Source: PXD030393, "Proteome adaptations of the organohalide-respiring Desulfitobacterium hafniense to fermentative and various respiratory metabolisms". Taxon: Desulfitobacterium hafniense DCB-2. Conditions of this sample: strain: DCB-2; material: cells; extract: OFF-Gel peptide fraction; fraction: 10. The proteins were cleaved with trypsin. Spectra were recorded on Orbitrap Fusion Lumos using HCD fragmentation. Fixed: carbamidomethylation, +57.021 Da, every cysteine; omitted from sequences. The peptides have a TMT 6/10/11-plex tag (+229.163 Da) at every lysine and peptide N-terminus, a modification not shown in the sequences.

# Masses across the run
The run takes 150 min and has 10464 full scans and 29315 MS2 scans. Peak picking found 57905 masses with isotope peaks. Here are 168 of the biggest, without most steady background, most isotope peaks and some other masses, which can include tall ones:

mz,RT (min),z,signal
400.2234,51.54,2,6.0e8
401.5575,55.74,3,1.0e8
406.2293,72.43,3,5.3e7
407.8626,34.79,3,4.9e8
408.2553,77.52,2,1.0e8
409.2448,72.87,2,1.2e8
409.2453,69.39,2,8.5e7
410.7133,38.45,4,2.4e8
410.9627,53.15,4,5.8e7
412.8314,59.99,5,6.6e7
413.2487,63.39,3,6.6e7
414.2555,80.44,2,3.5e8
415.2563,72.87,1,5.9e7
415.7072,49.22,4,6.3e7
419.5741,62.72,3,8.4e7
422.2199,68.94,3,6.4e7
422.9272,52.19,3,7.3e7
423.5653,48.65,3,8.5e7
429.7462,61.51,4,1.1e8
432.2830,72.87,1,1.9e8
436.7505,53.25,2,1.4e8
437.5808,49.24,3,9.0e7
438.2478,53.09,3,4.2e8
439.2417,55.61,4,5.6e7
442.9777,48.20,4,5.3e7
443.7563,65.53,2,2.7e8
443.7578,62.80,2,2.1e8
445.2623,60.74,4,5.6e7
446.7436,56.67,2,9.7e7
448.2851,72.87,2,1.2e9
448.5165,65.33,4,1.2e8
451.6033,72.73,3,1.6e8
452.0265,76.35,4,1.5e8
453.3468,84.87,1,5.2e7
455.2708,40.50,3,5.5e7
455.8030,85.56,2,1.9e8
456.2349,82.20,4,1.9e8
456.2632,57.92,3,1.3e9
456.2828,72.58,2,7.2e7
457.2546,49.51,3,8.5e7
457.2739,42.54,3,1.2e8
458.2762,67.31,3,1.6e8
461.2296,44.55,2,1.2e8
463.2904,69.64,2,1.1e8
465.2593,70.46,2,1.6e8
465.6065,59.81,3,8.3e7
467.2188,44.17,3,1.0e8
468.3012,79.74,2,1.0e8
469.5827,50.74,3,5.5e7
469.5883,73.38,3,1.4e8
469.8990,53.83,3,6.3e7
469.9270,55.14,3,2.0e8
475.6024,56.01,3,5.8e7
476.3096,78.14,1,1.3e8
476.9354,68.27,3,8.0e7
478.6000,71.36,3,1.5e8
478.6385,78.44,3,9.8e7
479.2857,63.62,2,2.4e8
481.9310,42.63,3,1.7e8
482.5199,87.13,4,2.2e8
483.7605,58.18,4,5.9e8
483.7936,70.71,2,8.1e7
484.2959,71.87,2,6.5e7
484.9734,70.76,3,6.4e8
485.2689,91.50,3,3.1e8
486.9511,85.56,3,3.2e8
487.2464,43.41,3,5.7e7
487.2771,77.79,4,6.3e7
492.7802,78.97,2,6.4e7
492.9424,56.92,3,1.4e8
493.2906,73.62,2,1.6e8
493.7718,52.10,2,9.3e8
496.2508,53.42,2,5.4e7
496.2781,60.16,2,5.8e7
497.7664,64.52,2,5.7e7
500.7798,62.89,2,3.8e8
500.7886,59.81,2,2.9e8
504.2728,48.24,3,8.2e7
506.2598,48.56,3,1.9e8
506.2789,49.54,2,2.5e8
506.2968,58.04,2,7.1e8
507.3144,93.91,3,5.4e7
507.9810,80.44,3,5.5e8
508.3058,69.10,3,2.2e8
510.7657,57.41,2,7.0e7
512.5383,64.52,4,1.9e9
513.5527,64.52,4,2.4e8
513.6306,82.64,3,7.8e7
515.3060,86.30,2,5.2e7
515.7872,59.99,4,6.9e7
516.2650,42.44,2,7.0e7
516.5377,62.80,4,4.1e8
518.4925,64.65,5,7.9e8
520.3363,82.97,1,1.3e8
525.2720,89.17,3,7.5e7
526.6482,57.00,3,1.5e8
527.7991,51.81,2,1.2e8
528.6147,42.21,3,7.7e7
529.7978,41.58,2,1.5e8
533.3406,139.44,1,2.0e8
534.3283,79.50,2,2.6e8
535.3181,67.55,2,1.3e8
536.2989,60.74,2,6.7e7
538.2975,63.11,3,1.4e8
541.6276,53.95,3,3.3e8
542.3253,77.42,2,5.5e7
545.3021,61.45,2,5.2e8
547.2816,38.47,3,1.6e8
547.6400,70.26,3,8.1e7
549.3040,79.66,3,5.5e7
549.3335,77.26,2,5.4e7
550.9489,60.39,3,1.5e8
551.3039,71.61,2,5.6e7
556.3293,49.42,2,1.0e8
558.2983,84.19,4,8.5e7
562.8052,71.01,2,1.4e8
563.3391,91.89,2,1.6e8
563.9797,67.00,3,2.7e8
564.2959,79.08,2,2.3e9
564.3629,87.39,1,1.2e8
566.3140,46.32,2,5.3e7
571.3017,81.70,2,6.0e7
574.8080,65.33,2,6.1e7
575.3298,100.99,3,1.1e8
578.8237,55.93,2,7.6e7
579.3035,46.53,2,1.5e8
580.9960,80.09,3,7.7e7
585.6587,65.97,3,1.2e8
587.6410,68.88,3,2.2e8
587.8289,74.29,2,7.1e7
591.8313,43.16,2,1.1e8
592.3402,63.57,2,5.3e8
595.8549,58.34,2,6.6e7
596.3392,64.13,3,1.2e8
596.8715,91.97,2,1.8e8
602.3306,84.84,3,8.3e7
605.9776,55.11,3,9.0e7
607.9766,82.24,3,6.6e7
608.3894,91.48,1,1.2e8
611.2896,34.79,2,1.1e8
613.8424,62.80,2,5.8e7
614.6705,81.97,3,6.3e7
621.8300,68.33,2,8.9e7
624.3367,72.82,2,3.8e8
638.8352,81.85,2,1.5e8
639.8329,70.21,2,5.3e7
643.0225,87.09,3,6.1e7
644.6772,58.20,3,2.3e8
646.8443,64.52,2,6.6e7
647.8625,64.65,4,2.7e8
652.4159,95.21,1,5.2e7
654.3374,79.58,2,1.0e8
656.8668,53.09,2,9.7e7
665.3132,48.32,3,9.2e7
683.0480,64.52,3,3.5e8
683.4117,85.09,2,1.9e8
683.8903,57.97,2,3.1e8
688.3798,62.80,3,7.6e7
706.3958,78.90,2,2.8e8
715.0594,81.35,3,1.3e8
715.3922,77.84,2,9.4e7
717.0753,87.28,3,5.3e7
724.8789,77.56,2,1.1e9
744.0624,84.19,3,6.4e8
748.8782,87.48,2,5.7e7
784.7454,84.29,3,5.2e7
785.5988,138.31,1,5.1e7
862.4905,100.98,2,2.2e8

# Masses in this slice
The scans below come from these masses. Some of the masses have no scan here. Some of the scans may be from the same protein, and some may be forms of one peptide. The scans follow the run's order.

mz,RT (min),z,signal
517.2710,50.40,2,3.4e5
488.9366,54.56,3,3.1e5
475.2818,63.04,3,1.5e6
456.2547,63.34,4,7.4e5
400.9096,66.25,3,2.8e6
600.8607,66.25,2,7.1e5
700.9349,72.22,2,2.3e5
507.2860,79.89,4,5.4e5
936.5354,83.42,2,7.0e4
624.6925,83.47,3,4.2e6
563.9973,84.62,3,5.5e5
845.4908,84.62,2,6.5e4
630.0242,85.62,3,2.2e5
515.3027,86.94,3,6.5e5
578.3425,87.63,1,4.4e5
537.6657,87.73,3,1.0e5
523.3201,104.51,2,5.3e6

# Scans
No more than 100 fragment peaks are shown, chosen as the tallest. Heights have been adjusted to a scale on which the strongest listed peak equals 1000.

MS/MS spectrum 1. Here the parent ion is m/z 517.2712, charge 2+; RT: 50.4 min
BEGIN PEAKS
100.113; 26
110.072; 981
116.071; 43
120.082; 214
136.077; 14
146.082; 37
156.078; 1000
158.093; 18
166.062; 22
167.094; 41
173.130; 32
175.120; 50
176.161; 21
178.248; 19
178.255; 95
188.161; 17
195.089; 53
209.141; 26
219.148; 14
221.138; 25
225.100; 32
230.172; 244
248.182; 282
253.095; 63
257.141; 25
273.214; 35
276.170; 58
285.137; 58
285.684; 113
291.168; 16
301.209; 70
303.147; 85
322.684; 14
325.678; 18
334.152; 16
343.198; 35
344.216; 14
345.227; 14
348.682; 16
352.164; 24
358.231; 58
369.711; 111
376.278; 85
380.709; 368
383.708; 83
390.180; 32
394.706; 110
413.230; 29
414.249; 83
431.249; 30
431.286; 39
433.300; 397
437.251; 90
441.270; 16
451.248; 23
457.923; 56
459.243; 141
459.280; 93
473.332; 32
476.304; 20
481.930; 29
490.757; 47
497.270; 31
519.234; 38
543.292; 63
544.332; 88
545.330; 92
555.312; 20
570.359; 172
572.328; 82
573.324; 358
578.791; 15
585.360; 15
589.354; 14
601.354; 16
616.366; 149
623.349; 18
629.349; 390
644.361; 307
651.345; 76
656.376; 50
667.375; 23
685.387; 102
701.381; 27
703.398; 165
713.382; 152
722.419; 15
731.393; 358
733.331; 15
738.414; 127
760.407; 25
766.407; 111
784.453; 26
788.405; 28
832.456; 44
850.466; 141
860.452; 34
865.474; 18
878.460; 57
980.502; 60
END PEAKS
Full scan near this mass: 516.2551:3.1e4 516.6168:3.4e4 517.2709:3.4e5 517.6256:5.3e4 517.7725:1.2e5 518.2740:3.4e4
Match: AGTNASFH (prob. 99%)
From: Sigma54 specific transcriptional regulator, Fis family (Dhaf_1900, B8FQQ1)
Assigned peaks: 156.078 is y1; 110.072 is immonium H; 573.324 is b4; 731.393 is b6; 644.361 is b5; 230.172 is intact tag; 120.082 is immonium F; 703.398 is a6; 713.382 is b6-18; 616.366 is a5; 850.466 is a7; 459.280 is b3; 545.330 is a4; 303.147 is y2; 301.209 is b1; 285.137 is y2-18; 358.231 is b2; 878.460 is b7; 431.286 is a3; 273.214 is a1; 860.452 is b7-18; 390.180 is y3; 555.312 is b4-18; 441.270 is b3-18; 733.331 is y7

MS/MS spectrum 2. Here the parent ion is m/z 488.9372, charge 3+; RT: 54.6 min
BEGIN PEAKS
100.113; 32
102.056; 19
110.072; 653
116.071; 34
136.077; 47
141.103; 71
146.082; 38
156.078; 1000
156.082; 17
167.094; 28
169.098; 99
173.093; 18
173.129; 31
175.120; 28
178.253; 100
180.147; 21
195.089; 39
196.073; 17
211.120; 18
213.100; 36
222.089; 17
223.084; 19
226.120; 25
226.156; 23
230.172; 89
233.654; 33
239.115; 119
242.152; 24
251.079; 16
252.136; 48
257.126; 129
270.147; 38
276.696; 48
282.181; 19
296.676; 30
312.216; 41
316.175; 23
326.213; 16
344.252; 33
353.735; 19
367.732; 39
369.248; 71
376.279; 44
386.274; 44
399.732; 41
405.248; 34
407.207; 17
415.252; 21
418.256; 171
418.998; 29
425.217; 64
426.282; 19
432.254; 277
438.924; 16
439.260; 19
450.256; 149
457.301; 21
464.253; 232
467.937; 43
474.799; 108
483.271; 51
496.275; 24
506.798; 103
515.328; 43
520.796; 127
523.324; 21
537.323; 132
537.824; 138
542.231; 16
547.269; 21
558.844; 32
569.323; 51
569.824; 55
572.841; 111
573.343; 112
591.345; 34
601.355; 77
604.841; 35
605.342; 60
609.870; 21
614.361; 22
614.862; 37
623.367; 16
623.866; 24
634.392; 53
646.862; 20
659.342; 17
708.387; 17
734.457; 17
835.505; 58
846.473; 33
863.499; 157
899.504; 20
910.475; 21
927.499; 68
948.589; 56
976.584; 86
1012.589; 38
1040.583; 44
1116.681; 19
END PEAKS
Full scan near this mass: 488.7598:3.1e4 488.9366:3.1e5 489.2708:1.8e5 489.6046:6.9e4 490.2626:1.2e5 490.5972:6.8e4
Match: RPPAM[+15.9949]EIPATH (prob. 99%)
From: Sigma54 specific transcriptional regulator, Fis family (Dhaf_1900, B8FQQ1)
Assigned peaks: 156.078 is y1; 110.072 is immonium H; 464.253 is b6^2+; 863.499 is b6-64; 257.126 is y2; 520.796 is b7^2+; 239.115 is y2-18; 169.098 is internal-PA; 230.172 is intact tag; 976.584 is b7-64; 141.103 is internal-PA-28; 927.499 is b6; 425.217 is y4; 569.824 is b8^2+ 13C; 634.392 is b4-17; 569.323 is b8^2+; 252.136 is internal-PAT-18; 386.274 is b1; 1040.583 is b7; 399.732 is b5^2+; 270.147 is internal-PAT; 1012.589 is a7; 604.841 is b9^2+; 233.654 is b2-17^2+; 910.475 is b6-17; 899.504 is a6; 282.181 is b3-17^2+; 102.056 is immonium E; 173.093 is internal-AT; 407.207 is y4-18; 734.457 is b5-64; 542.231 is internal-PPAM[+15.9949]E; 326.213 is b4^2+

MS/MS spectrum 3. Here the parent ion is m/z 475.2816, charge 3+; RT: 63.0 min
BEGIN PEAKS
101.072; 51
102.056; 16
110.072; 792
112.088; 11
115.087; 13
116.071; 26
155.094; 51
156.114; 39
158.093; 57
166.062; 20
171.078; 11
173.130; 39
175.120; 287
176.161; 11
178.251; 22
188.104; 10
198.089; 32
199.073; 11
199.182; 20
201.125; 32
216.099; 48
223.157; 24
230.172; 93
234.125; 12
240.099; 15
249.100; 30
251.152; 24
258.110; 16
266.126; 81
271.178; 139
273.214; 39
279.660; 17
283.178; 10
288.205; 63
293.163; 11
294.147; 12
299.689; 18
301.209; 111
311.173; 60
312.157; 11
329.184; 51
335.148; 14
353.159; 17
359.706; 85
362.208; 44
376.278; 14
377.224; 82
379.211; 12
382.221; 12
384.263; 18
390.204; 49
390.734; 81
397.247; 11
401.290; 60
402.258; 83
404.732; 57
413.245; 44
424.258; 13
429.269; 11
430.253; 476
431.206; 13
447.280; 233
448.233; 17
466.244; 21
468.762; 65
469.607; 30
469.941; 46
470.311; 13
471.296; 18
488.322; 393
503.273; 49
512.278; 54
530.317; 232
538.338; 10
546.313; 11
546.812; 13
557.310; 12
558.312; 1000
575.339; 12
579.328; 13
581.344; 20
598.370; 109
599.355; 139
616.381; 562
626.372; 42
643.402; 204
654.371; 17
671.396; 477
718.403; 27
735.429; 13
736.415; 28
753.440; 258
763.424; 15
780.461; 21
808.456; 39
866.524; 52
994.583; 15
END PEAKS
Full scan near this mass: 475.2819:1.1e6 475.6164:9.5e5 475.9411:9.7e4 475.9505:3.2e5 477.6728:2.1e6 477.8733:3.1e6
Match: AEQLHQSIIR (prob. 99%)
From: Uncharacterized protein (Dhaf_1548, B8FP73)
Assigned peaks: 558.312 is b3; 110.072 is immonium H; 616.381 is y5; 671.396 is b4; 430.253 is b2; 488.322 is y4; 175.120 is y1; 753.440 is y6; 530.317 is a3; 643.402 is a4; 271.178 is y2-17; 599.355 is y5-17; 301.209 is b1; 598.370 is y5-18; 230.172 is intact tag; 402.258 is a2; 377.224 is y6^2+; 266.126 is internal-HQ; 468.762 is b6^2+; 288.205 is y2; 401.290 is y3; 311.173 is internal-QSI-18; 158.093 is y1-17; 404.732 is b5^2+; 512.278 is b7^2+; 866.524 is y7; 329.184 is internal-QSI; 101.072 is immonium Q; 503.273 is b7-18^2+; 216.099 is internal-QS; 469.941 is precursor-17^3+ 13C; 273.214 is a1; 173.130 is internal-SI-28; 808.456 is b5; 198.089 is internal-QS-18; 201.125 is internal-SI; 469.607 is precursor-17^3+; 736.415 is y6-17; 251.152 is internal-LH; 223.157 is internal-LH-28; 466.244 is internal-LHQS; 780.461 is a5; 299.689 is y5-18^2+; 384.263 is y3-17; 471.296 is y4-17; 654.371 is b4-17; 353.159 is internal-HQS; 258.110 is internal-EQ; 102.056 is immonium E; 240.099 is internal-EQ-18; 994.583 is y8; 335.148 is internal-HQS-18; 470.311 is y4-18; 735.429 is y6-18; 379.211 is internal-QLH; 112.088 is immonium R-17; 188.104 is internal-QS-28

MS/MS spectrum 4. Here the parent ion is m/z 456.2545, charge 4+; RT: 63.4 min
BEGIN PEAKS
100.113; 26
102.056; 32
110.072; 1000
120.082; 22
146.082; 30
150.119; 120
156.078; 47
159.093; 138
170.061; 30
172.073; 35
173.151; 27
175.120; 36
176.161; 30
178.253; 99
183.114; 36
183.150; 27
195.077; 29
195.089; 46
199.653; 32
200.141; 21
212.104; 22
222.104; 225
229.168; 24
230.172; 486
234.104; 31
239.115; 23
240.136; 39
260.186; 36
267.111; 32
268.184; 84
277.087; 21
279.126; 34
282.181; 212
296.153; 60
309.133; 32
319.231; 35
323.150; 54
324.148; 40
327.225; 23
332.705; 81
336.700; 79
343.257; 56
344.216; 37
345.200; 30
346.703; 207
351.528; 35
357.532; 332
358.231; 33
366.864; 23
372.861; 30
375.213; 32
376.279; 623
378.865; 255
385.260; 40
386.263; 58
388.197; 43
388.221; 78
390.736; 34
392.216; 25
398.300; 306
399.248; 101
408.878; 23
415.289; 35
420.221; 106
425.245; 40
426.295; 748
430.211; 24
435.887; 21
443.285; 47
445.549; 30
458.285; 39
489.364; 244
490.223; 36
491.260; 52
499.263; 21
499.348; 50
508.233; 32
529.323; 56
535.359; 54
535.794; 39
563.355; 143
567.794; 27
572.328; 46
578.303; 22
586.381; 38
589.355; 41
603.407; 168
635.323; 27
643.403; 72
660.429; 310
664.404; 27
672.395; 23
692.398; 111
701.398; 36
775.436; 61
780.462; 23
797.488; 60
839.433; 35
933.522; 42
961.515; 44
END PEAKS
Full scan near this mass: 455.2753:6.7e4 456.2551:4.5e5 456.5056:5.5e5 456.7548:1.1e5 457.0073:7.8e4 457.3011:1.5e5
Match: PVHEM[+15.9949]WHGNLK (prob. 99%)
From: Transcriptional regulator, GntR family (Dhaf_4635, B8FXN5)
Assigned peaks: 110.072 is immonium H; 426.295 is b2; 376.279 is y1; 230.172 is intact tag; 660.429 is y4; 398.300 is a2; 489.364 is y2; 282.181 is b3^2+; 346.703 is b4^2+; 603.407 is y3; 563.355 is b3; 159.093 is immonium W; 692.398 is b4; 420.221 is b5^2+; 399.248 is y5^2+; 643.403 is y4-17; 775.436 is b5-64; 797.488 is y5; 296.153 is internal-WH-28; 535.359 is a3; 195.089 is internal-HG; 961.515 is b6-64; 388.197 is b7^3+; 324.148 is internal-WH; 586.381 is y3-17; 839.433 is b5; 172.073 is internal-GN; 390.736 is y5-17^2+; 267.111 is internal-HE; 309.133 is internal-HGN; 102.056 is immonium E; 664.404 is a4; 327.225 is b1; 780.462 is y5-17; 239.115 is internal-HE-28; 499.263 is y10^3+; 277.087 is internal-EM[+15.9949]

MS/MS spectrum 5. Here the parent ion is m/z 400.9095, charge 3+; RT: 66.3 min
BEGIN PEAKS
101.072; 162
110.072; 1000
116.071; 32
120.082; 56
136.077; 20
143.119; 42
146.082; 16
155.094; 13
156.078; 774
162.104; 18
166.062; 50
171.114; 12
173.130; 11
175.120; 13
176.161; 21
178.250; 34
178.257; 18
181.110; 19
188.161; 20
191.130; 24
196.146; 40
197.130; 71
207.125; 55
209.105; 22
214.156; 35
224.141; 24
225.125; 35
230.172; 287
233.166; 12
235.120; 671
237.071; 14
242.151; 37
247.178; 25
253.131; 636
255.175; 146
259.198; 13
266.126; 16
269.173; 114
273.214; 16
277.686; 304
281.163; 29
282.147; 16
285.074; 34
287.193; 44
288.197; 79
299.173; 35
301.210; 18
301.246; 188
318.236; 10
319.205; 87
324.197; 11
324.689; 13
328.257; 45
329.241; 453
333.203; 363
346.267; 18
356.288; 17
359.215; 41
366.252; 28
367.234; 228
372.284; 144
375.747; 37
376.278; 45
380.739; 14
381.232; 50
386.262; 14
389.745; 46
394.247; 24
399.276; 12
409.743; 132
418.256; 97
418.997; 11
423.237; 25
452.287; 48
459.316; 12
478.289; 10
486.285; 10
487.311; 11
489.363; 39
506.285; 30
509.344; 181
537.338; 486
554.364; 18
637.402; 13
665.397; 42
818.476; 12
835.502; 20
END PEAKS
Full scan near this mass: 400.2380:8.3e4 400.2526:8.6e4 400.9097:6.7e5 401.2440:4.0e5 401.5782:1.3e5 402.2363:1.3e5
Match: VAHQLGIPH (prob. 98%)
From: tRNA-specific 2-thiouridylase MnmA (mnmA, Q24US9)
Assigned peaks: 110.072 is immonium H; 156.078 is y1; 235.120 is y2-18; 253.131 is y2; 537.338 is b3; 329.241 is b1; 333.203 is b4^2+; 230.172 is intact tag; 301.246 is a1; 509.344 is a3; 101.072 is immonium Q; 372.284 is a2; 409.743 is b6-17^2+; 269.173 is b3^2+; 418.256 is b6^2+; 381.232 is b5-17^2+; 389.745 is b5^2+; 665.397 is b4; 143.119 is internal-LG-28; 242.151 is internal-QL; 299.173 is internal-QLG; 214.156 is internal-QL-28; 423.237 is y4; 209.105 is internal-AH; 835.502 is b6; 181.110 is internal-AH-28; 266.126 is internal-HQ; 380.739 is b5-18^2+; 324.689 is b4-17^2+; 637.402 is a4; 818.476 is b6-17; 171.114 is internal-LG; 324.197 is b4-18^2+

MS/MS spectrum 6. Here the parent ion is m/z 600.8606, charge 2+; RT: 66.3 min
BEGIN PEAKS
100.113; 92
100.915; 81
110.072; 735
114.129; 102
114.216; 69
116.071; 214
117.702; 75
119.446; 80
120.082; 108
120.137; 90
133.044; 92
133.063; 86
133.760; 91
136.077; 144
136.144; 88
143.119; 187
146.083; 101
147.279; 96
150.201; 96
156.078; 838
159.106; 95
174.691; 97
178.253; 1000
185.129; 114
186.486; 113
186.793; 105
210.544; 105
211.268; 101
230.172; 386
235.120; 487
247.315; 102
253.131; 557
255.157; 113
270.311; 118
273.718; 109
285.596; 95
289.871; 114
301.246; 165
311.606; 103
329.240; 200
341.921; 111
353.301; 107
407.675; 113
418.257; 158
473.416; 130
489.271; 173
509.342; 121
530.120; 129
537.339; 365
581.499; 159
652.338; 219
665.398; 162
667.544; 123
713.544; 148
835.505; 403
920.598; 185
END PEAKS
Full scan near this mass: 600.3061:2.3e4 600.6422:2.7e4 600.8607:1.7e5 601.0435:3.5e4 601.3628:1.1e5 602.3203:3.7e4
The same neutral mass as scan 5, at another charge and at about the same time. Shared peaks include scan 5's b1, b3, b4, b6, b6^2+, y1 and y2.
Match: VAHQLGIPH (prob. 99%)
From: tRNA-specific 2-thiouridylase MnmA (mnmA, Q24US9)
Assigned peaks: 156.078 is y1; 110.072 is immonium H; 253.131 is y2; 235.120 is y2-18; 835.505 is b6; 230.172 is intact tag; 537.339 is b3; 329.240 is b1; 301.246 is a1; 665.398 is b4; 418.257 is b6^2+; 509.342 is a3

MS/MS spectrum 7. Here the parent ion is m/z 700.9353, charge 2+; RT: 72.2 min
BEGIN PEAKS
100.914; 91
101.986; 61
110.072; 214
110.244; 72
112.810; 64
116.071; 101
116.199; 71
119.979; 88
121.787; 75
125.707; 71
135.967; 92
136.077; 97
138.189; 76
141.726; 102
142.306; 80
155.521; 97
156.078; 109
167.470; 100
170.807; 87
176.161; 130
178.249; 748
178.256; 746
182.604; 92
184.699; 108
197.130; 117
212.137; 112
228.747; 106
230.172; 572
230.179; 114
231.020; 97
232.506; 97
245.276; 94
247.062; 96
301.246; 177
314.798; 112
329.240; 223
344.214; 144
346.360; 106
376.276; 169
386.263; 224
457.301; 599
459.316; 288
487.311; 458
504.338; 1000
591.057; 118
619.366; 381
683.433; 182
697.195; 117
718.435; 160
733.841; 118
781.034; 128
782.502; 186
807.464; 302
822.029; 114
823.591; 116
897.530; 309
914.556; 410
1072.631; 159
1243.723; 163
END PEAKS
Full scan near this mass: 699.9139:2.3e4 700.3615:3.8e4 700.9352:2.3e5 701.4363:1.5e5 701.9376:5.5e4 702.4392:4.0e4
Match: VGTPVVDGAK (prob. 99%)
From: Large ribosomal subunit protein bL21 (rplU, B8FUS3)
Assigned peaks: 504.338 is y3; 230.172 is intact tag; 487.311 is b3; 914.556 is y7; 619.366 is y4; 897.530 is b7; 459.316 is a3; 386.263 is b2; 329.240 is b1; 782.502 is b6; 683.433 is b5; 301.246 is a1; 376.276 is y1; 718.435 is y5; 1072.631 is y9

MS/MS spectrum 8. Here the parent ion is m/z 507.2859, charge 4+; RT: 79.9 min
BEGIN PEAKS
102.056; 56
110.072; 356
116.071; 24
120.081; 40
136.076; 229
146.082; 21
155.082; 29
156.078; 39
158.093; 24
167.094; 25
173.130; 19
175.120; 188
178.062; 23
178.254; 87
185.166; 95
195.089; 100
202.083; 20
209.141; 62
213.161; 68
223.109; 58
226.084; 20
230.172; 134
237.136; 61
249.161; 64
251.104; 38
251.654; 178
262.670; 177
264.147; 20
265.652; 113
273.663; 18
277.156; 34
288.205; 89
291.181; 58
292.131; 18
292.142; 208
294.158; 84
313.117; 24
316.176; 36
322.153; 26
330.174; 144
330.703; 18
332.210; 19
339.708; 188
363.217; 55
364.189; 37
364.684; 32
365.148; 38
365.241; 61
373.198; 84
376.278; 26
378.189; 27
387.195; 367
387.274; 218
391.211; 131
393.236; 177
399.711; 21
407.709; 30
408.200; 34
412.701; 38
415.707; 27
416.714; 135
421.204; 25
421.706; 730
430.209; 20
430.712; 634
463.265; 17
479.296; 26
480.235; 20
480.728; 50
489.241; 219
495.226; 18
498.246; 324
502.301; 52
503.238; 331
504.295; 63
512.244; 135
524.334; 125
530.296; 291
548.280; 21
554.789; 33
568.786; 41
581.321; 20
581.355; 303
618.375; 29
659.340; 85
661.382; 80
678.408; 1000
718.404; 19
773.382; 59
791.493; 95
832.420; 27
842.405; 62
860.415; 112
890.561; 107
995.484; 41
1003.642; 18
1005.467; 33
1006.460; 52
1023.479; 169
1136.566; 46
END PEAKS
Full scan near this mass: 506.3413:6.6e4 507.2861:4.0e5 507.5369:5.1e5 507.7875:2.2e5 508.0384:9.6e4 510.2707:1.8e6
Match: YHENSYIVIPGHVLR (prob. 99%)
From: REase associating with pPIWI RE domain-containing protein (Dhaf_0645, B8FVS4)
Assigned peaks: 678.408 is y6; 421.706 is b5-18^2+; 430.712 is b5^2+; 387.195 is b4^2+; 110.072 is immonium H; 503.238 is b6-18^2+; 581.355 is y5; 530.296 is b2; 136.076 is immonium Y; 387.274 is y3; 292.142 is internal-PGH; 175.120 is y1; 339.708 is y6^2+; 393.236 is b1; 262.670 is y4^2+; 1023.479 is b6; 330.174 is b3^2+; 512.244 is b6^2+; 230.172 is intact tag; 391.211 is internal-PGHV; 524.334 is y4; 265.652 is b2^2+; 860.415 is b5; 890.561 is y8; 195.089 is internal-GH; 185.166 is internal-IV-28; 791.493 is y7; 288.205 is y2; 659.340 is b3; 294.158 is internal-GHV; 661.382 is y6-17; 213.161 is internal-IV; 249.161 is internal-YI-28; 504.295 is internal-PGHVL; 209.141 is internal-HV-28; 842.405 is b5-18; 237.136 is internal-HV; 365.241 is a1; 773.382 is b4; 223.109 is internal-SY-28; 291.181 is y5^2+; 102.056 is immonium E; 1006.460 is b6-17; 502.301 is a2; 1136.566 is b7; 568.786 is b7^2+; 995.484 is a6; 251.104 is internal-SY; 365.148 is internal-NSY; 364.189 is internal-SYI; 277.156 is internal-YI; 1005.467 is b6-18; 618.375 is y11-18^2+; 155.082 is internal-PG; 378.189 is b4-18^2+; 832.420 is a5; 167.094 is internal-GH-28; 158.093 is y1-17; 202.083 is internal-NS; 1003.642 is y9

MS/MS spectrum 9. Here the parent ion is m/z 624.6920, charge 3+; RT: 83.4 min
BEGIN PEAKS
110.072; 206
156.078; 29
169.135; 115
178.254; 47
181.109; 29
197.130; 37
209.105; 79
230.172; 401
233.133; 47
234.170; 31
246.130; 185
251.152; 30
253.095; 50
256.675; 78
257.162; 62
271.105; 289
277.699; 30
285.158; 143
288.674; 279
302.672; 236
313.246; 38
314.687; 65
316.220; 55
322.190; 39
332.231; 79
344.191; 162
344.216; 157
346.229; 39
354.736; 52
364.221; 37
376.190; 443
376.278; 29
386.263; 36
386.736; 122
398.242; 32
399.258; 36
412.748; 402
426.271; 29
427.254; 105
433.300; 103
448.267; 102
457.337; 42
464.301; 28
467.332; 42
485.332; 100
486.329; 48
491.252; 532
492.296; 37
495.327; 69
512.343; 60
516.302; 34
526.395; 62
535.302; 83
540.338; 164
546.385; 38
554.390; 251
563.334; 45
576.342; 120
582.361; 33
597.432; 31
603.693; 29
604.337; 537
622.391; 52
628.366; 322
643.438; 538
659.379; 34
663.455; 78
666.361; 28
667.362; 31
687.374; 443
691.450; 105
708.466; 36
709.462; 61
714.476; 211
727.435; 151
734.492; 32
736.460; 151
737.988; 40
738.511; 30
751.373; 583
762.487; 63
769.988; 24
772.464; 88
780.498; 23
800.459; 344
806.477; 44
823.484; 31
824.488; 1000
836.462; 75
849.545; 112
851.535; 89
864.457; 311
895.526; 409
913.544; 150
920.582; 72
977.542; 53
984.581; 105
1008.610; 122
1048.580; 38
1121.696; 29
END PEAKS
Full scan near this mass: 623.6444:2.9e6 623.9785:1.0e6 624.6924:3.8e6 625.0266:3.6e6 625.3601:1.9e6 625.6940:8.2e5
Match: NM[+15.9949]IM[+15.9949]ILAPVKHD (prob. 99%)
From: Translation initiation factor IF-3 (infC, B8FZK0)
Assigned peaks: 824.488 is y5; 751.373 is b4; 604.337 is b3; 491.252 is b2; 687.374 is b4-64; 895.526 is y6; 412.748 is y5^2+; 230.172 is intact tag; 800.459 is b5-64; 628.366 is y3; 864.457 is b5; 271.105 is y2; 554.390 is internal-PVK; 110.072 is immonium H; 540.338 is b3-64; 344.216 is b1; 727.435 is y4; 913.544 is b6-64; 1008.610 is y7; 576.342 is a3; 169.135 is internal-PV-28; 427.254 is b2-64; 691.450 is internal-PVKH; 984.581 is b7-64; 448.267 is y6^2+; 836.462 is a5; 495.327 is internal-KH; 314.687 is y3^2+; 316.220 is a1; 977.542 is b6; 253.095 is y2-18; 806.477 is y5-18; 457.337 is internal-VK; 467.332 is internal-KH-28; 1048.580 is b7; 364.221 is y4^2+; 197.130 is internal-PV; 1121.696 is y8

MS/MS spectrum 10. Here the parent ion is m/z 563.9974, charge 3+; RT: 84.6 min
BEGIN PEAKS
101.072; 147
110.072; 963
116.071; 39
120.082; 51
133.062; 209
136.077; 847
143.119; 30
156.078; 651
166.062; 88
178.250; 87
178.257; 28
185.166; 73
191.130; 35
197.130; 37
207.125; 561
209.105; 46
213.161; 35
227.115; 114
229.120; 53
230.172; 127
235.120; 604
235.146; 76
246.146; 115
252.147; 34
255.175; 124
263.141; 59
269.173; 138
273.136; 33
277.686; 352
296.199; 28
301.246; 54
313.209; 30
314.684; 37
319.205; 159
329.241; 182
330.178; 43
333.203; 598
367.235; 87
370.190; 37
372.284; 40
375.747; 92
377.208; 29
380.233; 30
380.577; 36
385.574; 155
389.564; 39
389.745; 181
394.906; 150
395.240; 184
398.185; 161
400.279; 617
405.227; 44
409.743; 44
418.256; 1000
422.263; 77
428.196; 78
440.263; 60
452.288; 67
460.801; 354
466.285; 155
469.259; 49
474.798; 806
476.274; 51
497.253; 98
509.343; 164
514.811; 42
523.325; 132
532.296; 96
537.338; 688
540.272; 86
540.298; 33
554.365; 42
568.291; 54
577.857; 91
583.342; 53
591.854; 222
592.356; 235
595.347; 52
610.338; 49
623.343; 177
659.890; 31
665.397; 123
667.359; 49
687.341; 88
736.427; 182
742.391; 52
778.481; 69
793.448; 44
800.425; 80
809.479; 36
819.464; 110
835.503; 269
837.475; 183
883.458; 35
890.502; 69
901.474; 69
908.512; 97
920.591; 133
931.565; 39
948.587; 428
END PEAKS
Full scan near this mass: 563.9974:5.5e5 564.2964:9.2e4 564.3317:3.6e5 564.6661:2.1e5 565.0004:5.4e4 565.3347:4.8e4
Against scan 5, the neutral mass is about 489.26 Da heavier. The peaks in common include scan 5's b1, b3, b3^2+, b4, b4^2+, b5^2+, b6 and b6^2+. Shifted by that mass: that scan's y2 to 742.391 (y6 here).
Match: VAHQLGIPHYVLN (prob. 99%)
From: tRNA-specific 2-thiouridylase MnmA (mnmA, Q24US9)
Assigned peaks: 418.256 is b6^2+; 110.072 is immonium H; 136.077 is immonium Y; 474.798 is b7^2+; 537.338 is b3; 400.279 is b2; 235.120 is internal-PH; 333.203 is b4^2+; 207.125 is internal-PH-28; 948.587 is b7; 835.503 is b6; 592.356 is b9^2+ 13C; 591.854 is b9^2+; 133.062 is y1; 329.241 is b1; 389.745 is b5^2+; 509.343 is a3; 398.185 is internal-PHY; 466.285 is b7-17^2+; 101.072 is immonium Q; 269.173 is b3^2+; 920.591 is a7; 523.325 is b8^2+; 230.172 is intact tag; 665.397 is b4; 246.146 is y2; 497.253 is internal-PHYV; 235.146 is internal-YV-28; 185.166 is internal-VL-28; 778.481 is b5; 263.141 is internal-YV; 301.246 is a1; 229.120 is y2-17; 583.342 is b9-17^2+; 742.391 is y6; 610.338 is internal-PHYVL; 209.105 is internal-AH; 405.227 is internal-GIPH; 409.743 is b6-17^2+; 514.811 is b8-17^2+; 372.284 is a2; 931.565 is b7-17; 213.161 is internal-VL

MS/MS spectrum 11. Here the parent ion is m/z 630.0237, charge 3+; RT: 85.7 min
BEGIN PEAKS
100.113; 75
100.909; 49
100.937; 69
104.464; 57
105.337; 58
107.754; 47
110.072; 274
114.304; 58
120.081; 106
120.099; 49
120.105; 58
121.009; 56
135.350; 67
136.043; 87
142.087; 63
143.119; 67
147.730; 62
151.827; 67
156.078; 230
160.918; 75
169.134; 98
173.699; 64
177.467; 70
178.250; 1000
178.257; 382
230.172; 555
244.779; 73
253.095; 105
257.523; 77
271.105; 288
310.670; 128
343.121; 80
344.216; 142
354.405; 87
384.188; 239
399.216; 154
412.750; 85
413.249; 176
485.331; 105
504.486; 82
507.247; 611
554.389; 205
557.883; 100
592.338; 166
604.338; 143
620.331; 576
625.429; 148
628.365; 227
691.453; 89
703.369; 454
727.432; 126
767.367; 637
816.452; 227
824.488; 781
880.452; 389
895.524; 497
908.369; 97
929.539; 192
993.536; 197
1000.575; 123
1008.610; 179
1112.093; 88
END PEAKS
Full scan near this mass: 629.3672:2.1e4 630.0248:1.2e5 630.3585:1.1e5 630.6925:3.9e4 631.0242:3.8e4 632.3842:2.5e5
Compared with scan 9, this peptide measures about 16.00 Da heavier. The peaks in common include that scan's b1, y2, y3, y4, y5, y5^2+, y6 and y7. Shifted by that mass: scan 9's b2 to 507.247, b3 to 620.331, b4 to 767.367, b5 to 880.452, b6 to 993.536.
Match: NM[+31.9898]IM[+15.9949]ILAPVKHD (prob. 90%)
From: Translation initiation factor IF-3 (infC, B8FZK0)
Assigned peaks: 824.488 is y5; 767.367 is b4; 507.247 is b2; 620.331 is b3; 230.172 is intact tag; 895.524 is y6; 703.369 is b4-64; 880.452 is b5; 271.105 is y2; 110.072 is immonium H; 628.365 is y3; 816.452 is b5-64; 554.389 is internal-PVK; 993.536 is b6; 929.539 is b6-64; 1008.610 is y7; 592.338 is a3; 625.429 is internal-APVK; 344.216 is b1; 727.432 is y4; 1000.575 is b7-64; 253.095 is y2-18; 691.453 is internal-PVKH; 412.750 is y5^2+

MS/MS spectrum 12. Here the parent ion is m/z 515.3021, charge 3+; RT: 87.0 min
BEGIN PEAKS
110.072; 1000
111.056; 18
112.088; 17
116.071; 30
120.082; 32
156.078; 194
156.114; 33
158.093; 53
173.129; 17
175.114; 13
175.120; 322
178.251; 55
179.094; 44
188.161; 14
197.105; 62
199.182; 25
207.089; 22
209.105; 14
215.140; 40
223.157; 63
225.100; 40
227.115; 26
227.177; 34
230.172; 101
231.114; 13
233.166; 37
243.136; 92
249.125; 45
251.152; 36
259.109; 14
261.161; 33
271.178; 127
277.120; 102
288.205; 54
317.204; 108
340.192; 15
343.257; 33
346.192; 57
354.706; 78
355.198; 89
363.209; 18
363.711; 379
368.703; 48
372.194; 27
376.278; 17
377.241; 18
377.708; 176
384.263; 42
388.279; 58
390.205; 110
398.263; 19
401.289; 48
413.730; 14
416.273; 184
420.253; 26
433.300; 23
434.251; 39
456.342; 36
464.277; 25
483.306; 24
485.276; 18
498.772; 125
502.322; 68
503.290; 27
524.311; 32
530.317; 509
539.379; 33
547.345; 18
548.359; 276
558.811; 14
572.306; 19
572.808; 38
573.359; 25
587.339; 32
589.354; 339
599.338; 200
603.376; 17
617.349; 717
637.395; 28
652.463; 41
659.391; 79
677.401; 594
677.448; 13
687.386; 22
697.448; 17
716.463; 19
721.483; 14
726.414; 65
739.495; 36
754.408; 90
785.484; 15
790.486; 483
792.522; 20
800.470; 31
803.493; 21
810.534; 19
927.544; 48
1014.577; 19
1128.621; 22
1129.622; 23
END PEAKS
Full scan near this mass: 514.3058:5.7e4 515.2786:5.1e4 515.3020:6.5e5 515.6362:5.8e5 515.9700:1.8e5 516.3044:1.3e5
Match: SVNSHIEFLLR (prob. 99%)
From: Uncharacterized protein (Dhaf_0785, B8FWW3)
Assigned peaks: 110.072 is immonium H; 617.349 is b4; 677.401 is y5; 530.317 is b3; 790.486 is y6; 589.354 is a4; 175.120 is y1; 548.359 is y4; 599.338 is b4-18; 416.273 is b2; 377.708 is b5^2+; 271.178 is y2-17; 498.772 is b7^2+; 390.205 is internal-IEF; 317.204 is b1; 277.120 is internal-EF; 230.172 is intact tag; 243.136 is internal-IE; 754.408 is b5; 659.391 is y5-18; 502.322 is a3; 726.414 is a5; 223.157 is internal-HI-28; 197.105 is internal-SH-28; 388.279 is a2; 288.205 is y2; 158.093 is y1-17; 401.289 is y3; 927.544 is y7; 368.703 is b5-18^2+; 249.125 is internal-EF-28; 384.263 is y3-17; 225.100 is internal-SH; 215.140 is internal-IE-28; 434.251 is b6^2+; 233.166 is internal-FL-28; 251.152 is internal-HI; 227.177 is internal-LL; 261.161 is internal-FL; 120.082 is immonium F; 372.194 is internal-IEF-18; 503.290 is internal-IEFL; 199.182 is internal-LL-28; 464.277 is y7^2+; 1129.622 is y9 13C; 207.089 is internal-SH-18; 1128.621 is y9; 1014.577 is y8; 572.306 is b8^2+; 398.263 is b2-18; 112.088 is immonium R-17; 259.109 is internal-EF-18

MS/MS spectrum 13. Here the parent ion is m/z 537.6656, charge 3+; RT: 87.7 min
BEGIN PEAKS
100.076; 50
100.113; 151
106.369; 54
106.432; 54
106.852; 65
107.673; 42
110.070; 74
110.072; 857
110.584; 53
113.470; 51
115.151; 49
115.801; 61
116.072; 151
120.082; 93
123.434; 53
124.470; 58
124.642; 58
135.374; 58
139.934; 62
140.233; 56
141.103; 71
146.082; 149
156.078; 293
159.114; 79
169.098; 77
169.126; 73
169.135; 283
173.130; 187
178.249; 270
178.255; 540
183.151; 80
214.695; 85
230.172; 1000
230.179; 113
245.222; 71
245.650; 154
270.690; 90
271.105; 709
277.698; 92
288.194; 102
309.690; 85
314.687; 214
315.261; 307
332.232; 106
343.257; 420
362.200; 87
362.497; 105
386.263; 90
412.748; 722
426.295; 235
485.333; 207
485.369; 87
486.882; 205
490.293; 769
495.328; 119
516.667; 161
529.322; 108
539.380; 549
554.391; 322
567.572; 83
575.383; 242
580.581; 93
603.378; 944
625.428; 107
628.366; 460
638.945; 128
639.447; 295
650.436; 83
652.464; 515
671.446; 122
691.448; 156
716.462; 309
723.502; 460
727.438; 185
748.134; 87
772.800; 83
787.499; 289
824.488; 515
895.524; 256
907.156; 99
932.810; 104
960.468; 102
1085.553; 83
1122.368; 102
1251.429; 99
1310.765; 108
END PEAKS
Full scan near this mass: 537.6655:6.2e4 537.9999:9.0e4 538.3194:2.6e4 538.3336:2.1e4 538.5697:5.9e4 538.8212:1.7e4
Against scan 9, this peptide measures about 261.08 Da lighter. Recurring here: that scan's y2, y3, y3^2+, y4, y5, y5^2+ and y6. Moved by the same mass: that scan's b3 to 343.257 (b1 here), b4 to 490.293 (b2 here), b5 to 603.378 (b3 here), b6 to 716.462 (b4 here), b7 to 787.499 (b5 here).
Match: IM[+15.9949]ILAPVKHD (prob. 99%)
From: Translation initiation factor IF-3 (infC, B8FZK0)
Assigned peaks: 230.172 is intact tag; 603.378 is b3; 110.072 is immonium H; 490.293 is b2; 412.748 is y5^2+; 271.105 is y2; 539.380 is b3-64; 824.488 is y5; 652.464 is b4-64; 723.502 is b5-64; 628.366 is y3; 343.257 is b1; 554.391 is internal-PVK; 716.462 is b4; 315.261 is a1; 787.499 is b5; 895.524 is y6; 575.383 is a3; 426.295 is b2-64; 314.687 is y3^2+; 727.438 is y4; 691.448 is internal-PVKH; 495.328 is internal-KH; 625.428 is internal-APVK; 169.098 is internal-AP; 141.103 is internal-AP-28

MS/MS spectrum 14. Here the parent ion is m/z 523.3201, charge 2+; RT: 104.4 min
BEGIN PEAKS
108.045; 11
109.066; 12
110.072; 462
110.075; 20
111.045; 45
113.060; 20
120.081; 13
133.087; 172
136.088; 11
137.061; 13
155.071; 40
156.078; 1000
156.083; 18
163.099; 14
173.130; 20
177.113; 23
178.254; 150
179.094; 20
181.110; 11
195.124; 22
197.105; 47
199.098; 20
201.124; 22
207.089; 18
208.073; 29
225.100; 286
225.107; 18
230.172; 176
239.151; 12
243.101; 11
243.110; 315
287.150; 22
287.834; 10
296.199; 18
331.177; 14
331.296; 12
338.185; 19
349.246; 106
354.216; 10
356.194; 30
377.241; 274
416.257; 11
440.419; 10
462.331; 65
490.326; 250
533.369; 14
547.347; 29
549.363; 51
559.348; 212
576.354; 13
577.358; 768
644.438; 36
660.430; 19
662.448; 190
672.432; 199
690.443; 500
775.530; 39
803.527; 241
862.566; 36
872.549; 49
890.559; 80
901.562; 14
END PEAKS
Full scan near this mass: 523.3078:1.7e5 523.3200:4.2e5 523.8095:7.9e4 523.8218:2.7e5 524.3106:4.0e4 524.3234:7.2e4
Match: FISLLSH (prob. 98%)
From: Band 7 protein (Dhaf_3314, B8G2I2)
Assigned peaks: 156.078 is y1; 577.358 is b3; 690.443 is b4; 110.072 is immonium H; 243.110 is y2; 225.100 is y2-18; 377.241 is b1; 490.326 is b2; 803.527 is b5; 559.348 is b3-18; 672.432 is b4-18; 662.448 is a4; 230.172 is intact tag; 349.246 is a1; 890.559 is b6; 462.331 is a2; 549.363 is a3; 872.549 is b6-18; 775.530 is a5; 862.566 is a6; 356.194 is y3; 201.124 is internal-IS; 173.130 is internal-IS-28; 338.185 is y3-18; 120.081 is immonium F

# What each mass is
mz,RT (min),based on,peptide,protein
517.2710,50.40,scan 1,AGTNASFH,"Sigma54 specific transcriptional regulator, Fis family (B8FQQ1)"
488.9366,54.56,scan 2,RPPAM[+15.9949]EIPATH,"Sigma54 specific transcriptional regulator, Fis family (B8FQQ1)"
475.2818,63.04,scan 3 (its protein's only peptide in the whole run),AEQLHQSIIR,Uncharacterized protein (B8FP73) (rests on one peptide)
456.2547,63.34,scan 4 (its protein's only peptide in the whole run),PVHEM[+15.9949]WHGNLK,"Transcriptional regulator, GntR family (B8FXN5) (rests on one peptide)"
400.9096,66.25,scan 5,VAHQLGIPH,mnmA
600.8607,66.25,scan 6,VAHQLGIPH,mnmA
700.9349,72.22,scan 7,VGTPVVDGAK,rplU
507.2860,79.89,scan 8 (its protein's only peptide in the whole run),YHENSYIVIPGHVLR,REase associating with pPIWI RE domain-containing protein (B8FVS4) (rests on one peptide)
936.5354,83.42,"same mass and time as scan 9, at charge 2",NM[+15.9949]IM[+15.9949]ILAPVKHD,infC
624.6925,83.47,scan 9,NM[+15.9949]IM[+15.9949]ILAPVKHD,infC
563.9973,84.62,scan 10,VAHQLGIPHYVLN,mnmA
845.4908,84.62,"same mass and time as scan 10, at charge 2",VAHQLGIPHYVLN,mnmA
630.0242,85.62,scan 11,NM[+31.9898]IM[+15.9949]ILAPVKHD,infC
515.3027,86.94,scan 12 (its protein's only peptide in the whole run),SVNSHIEFLLR,Uncharacterized protein (B8FWW3) (rests on one peptide)
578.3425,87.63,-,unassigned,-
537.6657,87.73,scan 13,IM[+15.9949]ILAPVKHD,infC
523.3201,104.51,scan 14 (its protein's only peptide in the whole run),FISLLSH,Band 7 protein (B8G2I2) (rests on one peptide)

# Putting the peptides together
- Scans 1 and 2: 2 peptides of Sigma54 specific transcriptional regulator, Fis family (Dhaf_1900, B8FQQ1). These scans cover residues 389-396 and 656-666 of its 717 residues.
- Scans 5, 6 and 10: 2 peptides of tRNA-specific 2-thiouridylase MnmA (mnmA, Q24US9). These scans cover residues 64-76 of its 370 residues.
- Scans 9, 11 and 13: 2 peptides of Translation initiation factor IF-3 (infC, B8FZK0). These scans cover residues 187-198 of its 198 residues.